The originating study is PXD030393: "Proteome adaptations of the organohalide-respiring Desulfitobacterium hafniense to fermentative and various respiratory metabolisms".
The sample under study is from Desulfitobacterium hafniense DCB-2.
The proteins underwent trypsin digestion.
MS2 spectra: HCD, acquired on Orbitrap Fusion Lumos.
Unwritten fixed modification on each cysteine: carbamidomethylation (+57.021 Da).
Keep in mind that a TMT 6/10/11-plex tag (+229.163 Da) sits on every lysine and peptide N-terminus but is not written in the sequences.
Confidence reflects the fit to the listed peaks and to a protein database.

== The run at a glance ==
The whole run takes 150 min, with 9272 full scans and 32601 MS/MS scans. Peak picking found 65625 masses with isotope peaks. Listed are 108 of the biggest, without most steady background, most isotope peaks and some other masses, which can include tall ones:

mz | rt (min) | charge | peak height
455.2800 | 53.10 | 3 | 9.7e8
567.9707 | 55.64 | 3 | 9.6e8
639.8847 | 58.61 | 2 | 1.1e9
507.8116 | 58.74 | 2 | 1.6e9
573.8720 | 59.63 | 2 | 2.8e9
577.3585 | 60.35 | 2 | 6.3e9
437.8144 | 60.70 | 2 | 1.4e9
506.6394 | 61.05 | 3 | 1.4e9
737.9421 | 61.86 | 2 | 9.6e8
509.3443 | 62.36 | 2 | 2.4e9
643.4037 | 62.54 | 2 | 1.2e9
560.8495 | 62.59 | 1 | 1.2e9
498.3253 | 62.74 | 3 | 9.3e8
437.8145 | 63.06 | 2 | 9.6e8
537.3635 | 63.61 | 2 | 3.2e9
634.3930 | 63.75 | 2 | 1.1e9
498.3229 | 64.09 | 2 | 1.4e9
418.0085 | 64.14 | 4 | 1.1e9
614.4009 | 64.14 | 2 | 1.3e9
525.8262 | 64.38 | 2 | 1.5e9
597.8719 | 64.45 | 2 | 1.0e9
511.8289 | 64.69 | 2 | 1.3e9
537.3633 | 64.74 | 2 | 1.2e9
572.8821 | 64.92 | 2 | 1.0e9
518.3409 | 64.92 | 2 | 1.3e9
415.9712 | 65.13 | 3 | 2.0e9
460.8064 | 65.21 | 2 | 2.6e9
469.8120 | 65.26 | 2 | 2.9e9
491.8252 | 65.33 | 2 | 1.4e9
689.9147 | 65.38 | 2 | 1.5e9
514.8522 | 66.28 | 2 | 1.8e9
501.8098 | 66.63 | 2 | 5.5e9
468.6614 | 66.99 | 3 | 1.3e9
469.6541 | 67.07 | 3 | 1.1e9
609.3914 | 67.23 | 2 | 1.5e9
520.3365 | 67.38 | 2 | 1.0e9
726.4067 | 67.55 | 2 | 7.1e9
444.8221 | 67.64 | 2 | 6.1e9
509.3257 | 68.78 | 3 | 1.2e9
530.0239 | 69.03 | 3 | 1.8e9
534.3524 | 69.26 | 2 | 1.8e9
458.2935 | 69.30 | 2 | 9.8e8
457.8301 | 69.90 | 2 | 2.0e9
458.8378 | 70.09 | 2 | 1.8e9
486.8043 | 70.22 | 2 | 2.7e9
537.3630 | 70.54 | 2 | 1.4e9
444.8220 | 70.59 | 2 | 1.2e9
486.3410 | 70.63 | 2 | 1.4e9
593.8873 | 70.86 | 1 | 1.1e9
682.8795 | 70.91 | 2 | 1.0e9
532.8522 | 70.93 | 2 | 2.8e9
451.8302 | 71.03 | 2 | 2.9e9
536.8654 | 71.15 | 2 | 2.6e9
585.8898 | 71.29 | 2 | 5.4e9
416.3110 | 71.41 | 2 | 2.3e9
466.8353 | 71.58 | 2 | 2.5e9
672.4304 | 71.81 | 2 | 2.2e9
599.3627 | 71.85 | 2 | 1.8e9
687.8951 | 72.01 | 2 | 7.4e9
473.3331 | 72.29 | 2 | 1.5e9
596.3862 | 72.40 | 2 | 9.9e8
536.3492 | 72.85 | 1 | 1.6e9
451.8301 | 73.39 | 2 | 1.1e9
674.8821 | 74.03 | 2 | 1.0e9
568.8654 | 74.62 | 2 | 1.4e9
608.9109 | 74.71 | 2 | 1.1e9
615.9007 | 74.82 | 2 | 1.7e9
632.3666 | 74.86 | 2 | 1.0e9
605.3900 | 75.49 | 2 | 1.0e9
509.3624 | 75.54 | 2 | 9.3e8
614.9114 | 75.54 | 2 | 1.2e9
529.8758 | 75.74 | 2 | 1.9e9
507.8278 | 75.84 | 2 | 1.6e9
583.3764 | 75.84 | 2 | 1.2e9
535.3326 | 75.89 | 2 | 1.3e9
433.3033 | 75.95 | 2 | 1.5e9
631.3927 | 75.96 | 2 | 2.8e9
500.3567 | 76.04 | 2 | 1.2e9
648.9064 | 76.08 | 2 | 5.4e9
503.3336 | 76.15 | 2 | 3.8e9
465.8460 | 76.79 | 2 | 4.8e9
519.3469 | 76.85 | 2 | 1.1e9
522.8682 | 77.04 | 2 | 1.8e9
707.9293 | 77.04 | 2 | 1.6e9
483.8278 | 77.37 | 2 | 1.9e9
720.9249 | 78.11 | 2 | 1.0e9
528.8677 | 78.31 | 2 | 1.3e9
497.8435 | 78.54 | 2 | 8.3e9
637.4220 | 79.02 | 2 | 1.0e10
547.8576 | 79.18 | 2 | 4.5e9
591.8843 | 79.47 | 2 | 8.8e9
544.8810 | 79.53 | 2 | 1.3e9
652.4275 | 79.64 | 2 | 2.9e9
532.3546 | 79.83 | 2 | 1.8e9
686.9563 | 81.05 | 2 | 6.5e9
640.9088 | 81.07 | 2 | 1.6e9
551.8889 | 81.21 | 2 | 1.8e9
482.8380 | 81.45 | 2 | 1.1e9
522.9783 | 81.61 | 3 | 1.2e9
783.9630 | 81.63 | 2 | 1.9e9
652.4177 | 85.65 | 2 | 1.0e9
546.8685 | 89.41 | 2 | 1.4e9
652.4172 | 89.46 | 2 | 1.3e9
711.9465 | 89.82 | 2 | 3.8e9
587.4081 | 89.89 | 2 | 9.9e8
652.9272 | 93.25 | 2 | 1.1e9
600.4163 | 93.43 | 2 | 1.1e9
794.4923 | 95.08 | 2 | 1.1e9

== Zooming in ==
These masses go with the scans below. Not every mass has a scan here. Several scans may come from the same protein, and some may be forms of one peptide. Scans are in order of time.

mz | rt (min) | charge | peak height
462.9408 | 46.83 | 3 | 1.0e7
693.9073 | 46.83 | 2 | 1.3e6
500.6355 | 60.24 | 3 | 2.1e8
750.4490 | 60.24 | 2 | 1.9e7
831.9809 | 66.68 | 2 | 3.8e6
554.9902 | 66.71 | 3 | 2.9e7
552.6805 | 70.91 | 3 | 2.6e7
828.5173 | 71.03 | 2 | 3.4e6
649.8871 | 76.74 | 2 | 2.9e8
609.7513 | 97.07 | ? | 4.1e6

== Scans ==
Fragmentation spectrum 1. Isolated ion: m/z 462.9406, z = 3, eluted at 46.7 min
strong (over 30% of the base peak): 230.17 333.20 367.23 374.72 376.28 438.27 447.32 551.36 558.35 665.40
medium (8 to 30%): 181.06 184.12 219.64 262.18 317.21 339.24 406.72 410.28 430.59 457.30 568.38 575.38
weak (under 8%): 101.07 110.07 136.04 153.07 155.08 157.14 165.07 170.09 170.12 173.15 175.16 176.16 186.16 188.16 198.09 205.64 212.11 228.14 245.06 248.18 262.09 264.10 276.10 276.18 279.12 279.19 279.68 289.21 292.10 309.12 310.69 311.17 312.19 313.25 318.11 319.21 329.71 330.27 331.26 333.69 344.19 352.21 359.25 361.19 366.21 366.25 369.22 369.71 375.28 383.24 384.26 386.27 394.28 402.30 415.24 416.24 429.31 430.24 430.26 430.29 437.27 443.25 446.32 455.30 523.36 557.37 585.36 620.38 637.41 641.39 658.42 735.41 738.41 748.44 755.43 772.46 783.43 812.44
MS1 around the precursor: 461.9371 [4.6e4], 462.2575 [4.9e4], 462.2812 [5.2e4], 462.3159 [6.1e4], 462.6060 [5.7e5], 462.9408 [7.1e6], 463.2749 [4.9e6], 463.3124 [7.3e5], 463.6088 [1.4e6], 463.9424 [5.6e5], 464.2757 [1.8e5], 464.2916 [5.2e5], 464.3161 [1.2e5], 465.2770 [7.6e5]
Interpreted peaks: y1 +K 376.28, y2 +A 447.32, y3 +Q 575.38, b1 +H 367.23, b1++ 184.12, b2 +A 438.27, b2++ 219.64, b3 +L 551.36, b3++ 276.18, b4 +N 665.40, b4++ 333.20, b5 +M[+15.9949] 812.44, b5++ 406.72, y1-NH3 359.25, y2-H2O 429.31, y2-NH3 430.29, y3-H2O 557.37, y3-NH3 558.35, y3-NH3++ 279.68, y4-CH4SO 658.42, y5-CH4SO 772.46, b5-CH4SO 748.44, a1 339.24, a2 410.28, a3 523.36, a4 637.41, internal LN 228.14, internal NM[+15.9949] 262.09, internal M[+15.9949]Q 276.10, imm(Q) 101.07, imm(H) 110.07, intact tag 230.17
Hits: {"HALNM[+15.9949]QAK": "99%"}
Source protein: Hydrogen:quinone oxidoreductase (Dhaf_2742, B8FWF6)

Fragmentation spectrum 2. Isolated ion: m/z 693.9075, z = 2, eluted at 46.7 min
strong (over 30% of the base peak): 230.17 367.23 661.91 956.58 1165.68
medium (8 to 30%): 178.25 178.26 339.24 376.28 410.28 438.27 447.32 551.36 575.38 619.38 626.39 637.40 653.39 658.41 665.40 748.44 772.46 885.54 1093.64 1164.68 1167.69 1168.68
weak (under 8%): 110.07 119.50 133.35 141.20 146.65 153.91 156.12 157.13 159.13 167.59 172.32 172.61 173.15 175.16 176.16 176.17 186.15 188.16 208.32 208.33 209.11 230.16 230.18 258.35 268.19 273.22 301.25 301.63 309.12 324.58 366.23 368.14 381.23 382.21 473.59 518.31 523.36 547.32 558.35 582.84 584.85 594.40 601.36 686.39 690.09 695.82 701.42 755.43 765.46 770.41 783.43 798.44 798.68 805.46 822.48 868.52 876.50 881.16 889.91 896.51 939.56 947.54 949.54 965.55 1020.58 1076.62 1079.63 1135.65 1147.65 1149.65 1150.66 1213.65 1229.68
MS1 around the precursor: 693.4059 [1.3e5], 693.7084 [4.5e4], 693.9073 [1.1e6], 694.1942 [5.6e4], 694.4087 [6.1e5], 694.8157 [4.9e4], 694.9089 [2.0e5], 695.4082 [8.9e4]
The same neutral mass as scan 1, at another charge and at about the same time. The peaks in common include scan 1's b1, b2, b3, b4, y1, y2 and y3.
Interpreted peaks: y1 +K 376.28, y2 +A 447.32, y3 +Q 575.38, y6 +LNM[+15.9949] 949.54, y7 +A 1020.58, b1 +H 367.23, b2 +A 438.27, b3 +L 551.36, b4 +N 665.40, y3-NH3 558.35, y4-CH4SO 658.41, y5-CH4SO 772.46, y6-CH4SO 885.54, y7-CH4SO 956.58, b5-CH4SO 748.44, b6-CH4SO 876.50, b7-CH4SO 947.54, a1 339.24, a2 410.28, a3 523.36, a4 637.40, prec-CH4SO++ 661.91, imm(H) 110.07, intact tag 230.17
Hits: {"HALNM[+15.9949]QAK": "99%"}
Source protein: Hydrogen:quinone oxidoreductase (Dhaf_2742, B8FWF6)

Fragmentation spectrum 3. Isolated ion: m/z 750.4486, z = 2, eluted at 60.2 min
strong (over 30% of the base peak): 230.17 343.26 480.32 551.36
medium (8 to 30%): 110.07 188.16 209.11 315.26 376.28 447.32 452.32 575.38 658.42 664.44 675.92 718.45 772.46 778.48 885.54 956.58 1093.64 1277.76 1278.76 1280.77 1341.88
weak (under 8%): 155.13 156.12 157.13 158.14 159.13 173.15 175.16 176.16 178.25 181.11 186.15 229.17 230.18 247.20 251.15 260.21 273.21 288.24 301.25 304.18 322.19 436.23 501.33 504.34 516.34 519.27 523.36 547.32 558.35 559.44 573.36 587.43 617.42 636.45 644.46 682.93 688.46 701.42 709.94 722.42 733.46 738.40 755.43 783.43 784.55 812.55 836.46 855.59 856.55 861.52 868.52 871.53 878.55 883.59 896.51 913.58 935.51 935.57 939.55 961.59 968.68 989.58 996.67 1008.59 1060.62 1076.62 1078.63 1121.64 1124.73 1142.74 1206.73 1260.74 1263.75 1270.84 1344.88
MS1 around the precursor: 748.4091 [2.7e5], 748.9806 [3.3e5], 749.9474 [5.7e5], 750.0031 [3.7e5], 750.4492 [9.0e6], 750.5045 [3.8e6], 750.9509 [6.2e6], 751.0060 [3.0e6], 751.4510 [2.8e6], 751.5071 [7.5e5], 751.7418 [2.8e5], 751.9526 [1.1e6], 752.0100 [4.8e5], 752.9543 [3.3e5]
Relative to scan 2, this peptide measures about 113.08 Da heavier. Recurring here: scan 2's y1, y2 and y3. Moved by the same mass: that scan's b1 to 480.32 (b2 here), b2 to 551.36 (b3 here), b3 to 664.44 (b4 here), b4 to 778.48 (b5 here).
Interpreted peaks: y1 +K 376.28, y2 +A 447.32, y3 +Q 575.38, y4 +M[+15.9949] 722.42, y5 +N 836.46, b1 +L 343.26, b2 +H 480.32, b3 +A 551.36, b4 +L 664.44, b5 +N 778.48, y3-NH3 558.35, y4-CH4SO 658.42, y5-CH4SO 772.46, y6-CH4SO 885.54, y7-CH4SO 956.58, y8-CH4SO 1093.64, b6-CH4SO 861.52, b7-CH4SO 989.58, b8-CH4SO 1060.62, a1 315.26, a2 452.32, a3 523.36, a4 636.45, prec-CH4SO++ 718.45, internal HAL 322.19, internal HALN 436.23, imm(H) 110.07, intact tag 230.17
Hits: {"LHALNM[+15.9949]QAK": "99%"}
Source protein: Hydrogen:quinone oxidoreductase (Dhaf_2742, B8FWF6)

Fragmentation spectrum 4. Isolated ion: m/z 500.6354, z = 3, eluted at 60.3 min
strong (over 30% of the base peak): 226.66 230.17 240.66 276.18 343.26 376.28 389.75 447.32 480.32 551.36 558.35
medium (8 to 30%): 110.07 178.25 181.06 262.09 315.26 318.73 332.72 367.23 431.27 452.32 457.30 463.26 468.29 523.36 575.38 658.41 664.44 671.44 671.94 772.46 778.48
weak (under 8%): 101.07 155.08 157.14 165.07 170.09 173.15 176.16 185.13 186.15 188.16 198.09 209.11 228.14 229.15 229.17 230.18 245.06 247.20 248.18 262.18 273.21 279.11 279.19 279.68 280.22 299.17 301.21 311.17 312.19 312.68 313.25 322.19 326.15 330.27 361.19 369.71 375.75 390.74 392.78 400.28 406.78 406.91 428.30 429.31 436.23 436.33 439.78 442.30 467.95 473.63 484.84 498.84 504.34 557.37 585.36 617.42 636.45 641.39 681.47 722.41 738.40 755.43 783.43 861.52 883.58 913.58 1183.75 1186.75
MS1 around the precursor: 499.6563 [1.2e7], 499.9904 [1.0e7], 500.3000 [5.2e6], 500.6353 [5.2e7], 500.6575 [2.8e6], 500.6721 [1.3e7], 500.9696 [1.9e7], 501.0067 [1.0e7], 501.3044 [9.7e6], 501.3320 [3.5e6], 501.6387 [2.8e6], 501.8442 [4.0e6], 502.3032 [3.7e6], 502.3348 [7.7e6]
The same neutral mass as scan 3, at another charge and at about the same time. Recurring here: that scan's b2, b3, b4, b5, y1, y2, y3 and y4.
Interpreted peaks: y1 +K 376.28, y2 +A 447.32, y3 +Q 575.38, y4 +M[+15.9949] 722.41, b1 +L 343.26, b2 +H 480.32, b2++ 240.66, b3 +A 551.36, b3++ 276.18, b4 +L 664.44, b4++ 332.72, b5 +N 778.48, b5++ 389.75, b6++ +M[+15.9949] 463.26, y2-H2O 429.31, y3-H2O 557.37, y3-NH3 558.35, y3-NH3++ 279.68, y4-CH4SO 658.41, y5-CH4SO 772.46, b6-CH4SO 861.52, a1 315.26, a2 452.32, a3 523.36, a4 636.45, internal AL-CO 157.14, internal AL 185.13, internal HA 209.11, internal LN 228.14, internal NM[+15.9949] 262.09, internal ALN 299.17, internal HAL 322.19, internal HALN 436.23, imm(Q) 101.07, imm(H) 110.07, intact tag 230.17
Hits: {"LHALNM[+15.9949]QAK": "99%"}
Source protein: Hydrogen:quinone oxidoreductase (Dhaf_2742, B8FWF6)

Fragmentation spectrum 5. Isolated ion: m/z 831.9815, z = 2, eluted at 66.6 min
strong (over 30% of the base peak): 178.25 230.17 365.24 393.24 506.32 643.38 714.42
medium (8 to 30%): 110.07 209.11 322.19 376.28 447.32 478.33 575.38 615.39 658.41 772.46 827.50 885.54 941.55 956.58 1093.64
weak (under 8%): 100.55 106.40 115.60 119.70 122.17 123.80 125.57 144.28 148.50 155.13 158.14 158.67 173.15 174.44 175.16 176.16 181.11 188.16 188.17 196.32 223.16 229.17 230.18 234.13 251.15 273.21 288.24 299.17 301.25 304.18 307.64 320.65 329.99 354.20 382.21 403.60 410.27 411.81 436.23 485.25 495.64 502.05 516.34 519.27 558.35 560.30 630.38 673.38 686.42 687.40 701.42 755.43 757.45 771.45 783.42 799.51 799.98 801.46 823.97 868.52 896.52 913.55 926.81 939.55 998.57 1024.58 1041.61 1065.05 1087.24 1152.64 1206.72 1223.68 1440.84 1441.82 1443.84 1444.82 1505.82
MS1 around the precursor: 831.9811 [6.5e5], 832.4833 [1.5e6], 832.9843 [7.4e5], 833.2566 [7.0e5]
Against scan 4, the neutral mass is about 163.06 Da heavier. Shared peaks include scan 4's y1, y2 and y3. Shifted by that mass: that scan's b1 to 506.32 (b2 here), b2 to 643.38 (b3 here), b3 to 714.42 (b4 here), b4 to 827.50 (b5 here), b5 to 941.55 (b6 here).
Interpreted peaks: y1 +K 376.28, y2 +A 447.32, y3 +Q 575.38, b1 +Y 393.24, b2 +L 506.32, b3 +H 643.38, b4 +A 714.42, b5 +L 827.50, b6 +N 941.55, y3-NH3 558.35, y4-CH4SO 658.41, y5-CH4SO 772.46, y6-CH4SO 885.54, y7-CH4SO 956.58, y8-CH4SO 1093.64, y9-CH4SO 1206.72, b7-CH4SO 1024.58, b8-CH4SO 1152.64, b9-CH4SO 1223.68, a1 365.24, a2 478.33, a3 615.39, a4 686.42, a5 799.51, a6 913.55, prec-CH4SO++ 799.98, internal HA-CO 181.11, internal HA 209.11, internal LH-CO 223.16, internal LH 251.15, internal ALN 299.17, internal LHA 322.19, internal HALN 436.23, imm(H) 110.07, intact tag 230.17
Hits: {"YLHALNM[+15.9949]QAK": "99%"}
Source protein: Hydrogen:quinone oxidoreductase (Dhaf_2742, B8FWF6)

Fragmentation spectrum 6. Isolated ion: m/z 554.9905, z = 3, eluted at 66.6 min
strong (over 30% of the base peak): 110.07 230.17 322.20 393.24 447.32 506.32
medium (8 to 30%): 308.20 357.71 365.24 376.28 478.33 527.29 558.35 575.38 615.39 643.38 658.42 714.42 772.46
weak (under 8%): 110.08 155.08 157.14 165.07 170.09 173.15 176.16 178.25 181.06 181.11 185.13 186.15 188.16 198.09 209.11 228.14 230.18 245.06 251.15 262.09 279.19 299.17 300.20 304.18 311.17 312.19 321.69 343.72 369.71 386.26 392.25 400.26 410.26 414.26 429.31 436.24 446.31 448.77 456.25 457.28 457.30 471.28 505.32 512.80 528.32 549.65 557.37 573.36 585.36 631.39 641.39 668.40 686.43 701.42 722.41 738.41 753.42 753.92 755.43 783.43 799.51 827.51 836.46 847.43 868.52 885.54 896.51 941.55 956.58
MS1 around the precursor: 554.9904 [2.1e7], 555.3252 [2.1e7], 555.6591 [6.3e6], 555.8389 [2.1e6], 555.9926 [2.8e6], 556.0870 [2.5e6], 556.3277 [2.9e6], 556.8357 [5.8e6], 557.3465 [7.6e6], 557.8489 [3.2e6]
Same neutral mass as scan 5, at another charge and at about the same time. Shared peaks include scan 5's b2, b3, b4, b5, b6, y1, y2 and y3.
Interpreted peaks: y1 +K 376.28, y2 +A 447.32, y3 +Q 575.38, y4 +M[+15.9949] 722.41, y5 +N 836.46, b1 +Y 393.24, b2 +L 506.32, b3 +H 643.38, b3++ 322.20, b4 +A 714.42, b4++ 357.71, b5 +L 827.51, b5++ 414.26, b6 +N 941.55, b6++ 471.28, y2-H2O 429.31, y3-H2O 557.37, y3-NH3 558.35, y4-CH4SO 658.42, y5-CH4SO 772.46, y6-CH4SO 885.54, y7-CH4SO 956.58, a1 365.24, a2 478.33, a3 615.39, a4 686.43, a5 799.51, internal AL-CO 157.14, internal HA-CO 181.11, internal AL 185.13, internal HA 209.11, internal LN 228.14, internal LH 251.15, internal NM[+15.9949] 262.09, internal ALN 299.17, internal HALN 436.24, imm(H) 110.07, intact tag 230.17
Hits: {"YLHALNM[+15.9949]QAK": "99%"}
Source protein: Hydrogen:quinone oxidoreductase (Dhaf_2742, B8FWF6)

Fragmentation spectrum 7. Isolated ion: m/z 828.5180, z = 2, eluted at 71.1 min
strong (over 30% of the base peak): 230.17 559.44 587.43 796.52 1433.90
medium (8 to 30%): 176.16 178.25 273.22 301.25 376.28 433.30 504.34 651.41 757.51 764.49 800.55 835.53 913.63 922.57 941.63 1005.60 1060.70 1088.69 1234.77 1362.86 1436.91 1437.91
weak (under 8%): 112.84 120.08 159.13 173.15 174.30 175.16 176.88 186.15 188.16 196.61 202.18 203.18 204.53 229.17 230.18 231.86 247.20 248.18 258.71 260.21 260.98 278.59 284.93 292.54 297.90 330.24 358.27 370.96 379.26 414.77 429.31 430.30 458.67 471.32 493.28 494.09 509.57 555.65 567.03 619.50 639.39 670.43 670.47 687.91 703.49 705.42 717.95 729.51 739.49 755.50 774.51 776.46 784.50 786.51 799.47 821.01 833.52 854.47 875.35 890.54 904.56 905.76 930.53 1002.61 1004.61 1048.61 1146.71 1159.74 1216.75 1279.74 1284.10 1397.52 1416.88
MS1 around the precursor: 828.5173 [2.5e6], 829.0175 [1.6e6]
Interpreted peaks: y1 +K 376.28, y2 +G 433.30, y3 +A 504.34, y4 +F 651.41, y5 +L 764.49, y6 +A 835.53, y7 +S 922.57, b1 +K 587.43, y1-H2O 358.27, y7-H2O 904.56, y8-CH4SO 1005.60, b2-CH4SO 670.47, b3-CH4SO 757.51, b5-CH4SO 941.63, b6-CH4SO 1088.69, b7-CH4SO 1159.74, b8-CH4SO 1216.75, a1 559.44, prec-CH4SO++ 796.52, imm(F) 120.08, intact tag 230.17
Hits: {"KM[+15.9949]SALFAGK": "99%"}
Source protein: Hydrogen:quinone oxidoreductase (Dhaf_2742, B8FWF6)

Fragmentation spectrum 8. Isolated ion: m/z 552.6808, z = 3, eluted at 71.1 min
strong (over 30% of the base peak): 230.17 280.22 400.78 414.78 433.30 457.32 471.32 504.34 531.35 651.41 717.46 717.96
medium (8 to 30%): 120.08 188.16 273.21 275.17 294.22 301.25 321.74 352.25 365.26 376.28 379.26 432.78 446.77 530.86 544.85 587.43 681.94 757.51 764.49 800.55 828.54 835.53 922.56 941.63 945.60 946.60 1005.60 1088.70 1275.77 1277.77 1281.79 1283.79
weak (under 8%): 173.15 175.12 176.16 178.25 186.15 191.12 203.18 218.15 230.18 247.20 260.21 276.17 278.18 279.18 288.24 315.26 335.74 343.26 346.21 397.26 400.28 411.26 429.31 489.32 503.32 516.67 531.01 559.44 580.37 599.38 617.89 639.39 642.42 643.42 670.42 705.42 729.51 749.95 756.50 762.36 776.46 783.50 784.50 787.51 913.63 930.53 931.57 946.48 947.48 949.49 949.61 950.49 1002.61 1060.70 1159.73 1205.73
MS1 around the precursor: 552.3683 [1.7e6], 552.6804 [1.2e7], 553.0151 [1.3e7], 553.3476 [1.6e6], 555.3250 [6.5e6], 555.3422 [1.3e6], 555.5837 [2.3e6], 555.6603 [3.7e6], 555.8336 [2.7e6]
The same neutral mass as scan 7, in a different charge state and at about the same time. Recurring here: that scan's b1, y1, y2, y3, y4, y5, y6 and y7.
Interpreted peaks: y1 +K 376.28, y2 +G 433.30, y3 +A 504.34, y4 +F 651.41, y5 +L 764.49, y6 +A 835.53, y6+++ 279.18, y7 +S 922.56, b1 +K 587.43, b1++ 294.22, b3++ +M[+15.9949]S 411.26, b4++ +A 446.77, b5++ +L 503.32, y8-CH4SO 1005.60, b3-CH4SO 757.51, b4-CH4SO 828.54, b5-CH4SO 941.63, b6-CH4SO 1088.70, b7-CH4SO 1159.73, b7-H2O 1205.73, a1 559.44, prec-CH4SO+++ 531.35, imm(F) 120.08, intact tag 230.17
Hits: {"KM[+15.9949]SALFAGK": "99%"}
Source protein: Hydrogen:quinone oxidoreductase (Dhaf_2742, B8FWF6)

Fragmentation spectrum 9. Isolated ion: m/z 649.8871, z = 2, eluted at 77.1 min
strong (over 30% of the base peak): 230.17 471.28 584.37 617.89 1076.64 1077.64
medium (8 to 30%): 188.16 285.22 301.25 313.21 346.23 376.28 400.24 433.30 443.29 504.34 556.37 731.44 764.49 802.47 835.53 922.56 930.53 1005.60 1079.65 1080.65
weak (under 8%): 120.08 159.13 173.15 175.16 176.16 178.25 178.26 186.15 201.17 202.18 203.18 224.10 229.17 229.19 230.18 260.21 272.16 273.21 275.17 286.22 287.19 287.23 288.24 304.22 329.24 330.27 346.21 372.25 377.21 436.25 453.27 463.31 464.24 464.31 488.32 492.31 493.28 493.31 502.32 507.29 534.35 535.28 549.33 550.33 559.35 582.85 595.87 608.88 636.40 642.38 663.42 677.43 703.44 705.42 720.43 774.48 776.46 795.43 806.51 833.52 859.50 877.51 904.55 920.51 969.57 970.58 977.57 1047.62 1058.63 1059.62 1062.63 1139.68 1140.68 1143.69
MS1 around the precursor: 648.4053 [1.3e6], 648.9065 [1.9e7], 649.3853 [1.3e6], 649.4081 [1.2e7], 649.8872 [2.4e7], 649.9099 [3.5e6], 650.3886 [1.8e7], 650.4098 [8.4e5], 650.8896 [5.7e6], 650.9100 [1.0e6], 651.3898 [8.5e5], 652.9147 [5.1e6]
Against scan 8, this peptide measures about 357.26 Da lighter. Recurring here: scan 8's y1, y2, y3, y5, y6 and y7.
Interpreted peaks: y1 +K 376.28, y2 +G 433.30, y3 +A 504.34, y5 +LF 764.49, y6 +A 835.53, y7 +S 922.56, b1 +M[+15.9949] 377.21, b2 +S 464.24, b3 +A 535.28, b5 +LF 795.43, y7-H2O 904.55, y7-NH3++ 453.27, b2-CH4SO 400.24, b3-CH4SO 471.28, b4-CH4SO 584.37, b5-CH4SO 731.44, b6-CH4SO 802.47, b7-CH4SO 859.50, a2 436.25, a3 507.29, prec-CH4SO++ 617.89, imm(F) 120.08, intact tag 230.17
Hits: {"M[+15.9949]SALFAGK": "99%"}
Source protein: Hydrogen:quinone oxidoreductase (Dhaf_2742, B8FWF6)

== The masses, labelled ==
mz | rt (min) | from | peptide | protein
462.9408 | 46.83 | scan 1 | HALNM[+15.9949]QAK | Hydrogen:quinone oxidoreductase (B8FWF6)
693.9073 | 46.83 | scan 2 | HALNM[+15.9949]QAK | Hydrogen:quinone oxidoreductase (B8FWF6)
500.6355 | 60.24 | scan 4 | LHALNM[+15.9949]QAK | Hydrogen:quinone oxidoreductase (B8FWF6)
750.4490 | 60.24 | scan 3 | LHALNM[+15.9949]QAK | Hydrogen:quinone oxidoreductase (B8FWF6)
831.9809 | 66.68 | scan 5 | YLHALNM[+15.9949]QAK | Hydrogen:quinone oxidoreductase (B8FWF6)
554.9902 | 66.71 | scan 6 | YLHALNM[+15.9949]QAK | Hydrogen:quinone oxidoreductase (B8FWF6)
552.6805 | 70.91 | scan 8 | KM[+15.9949]SALFAGK | Hydrogen:quinone oxidoreductase (B8FWF6)
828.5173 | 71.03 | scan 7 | KM[+15.9949]SALFAGK | Hydrogen:quinone oxidoreductase (B8FWF6)
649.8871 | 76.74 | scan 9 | M[+15.9949]SALFAGK | Hydrogen:quinone oxidoreductase (B8FWF6)
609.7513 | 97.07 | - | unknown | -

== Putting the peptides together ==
- Scans 1, 2, 3, 4, 5, 6, 7, 8 and 9: 5 peptides of Hydrogen:quinone oxidoreductase (Dhaf_2742, B8FWF6). These scans cover residues 174-183 and 186-194 of its 518 residues.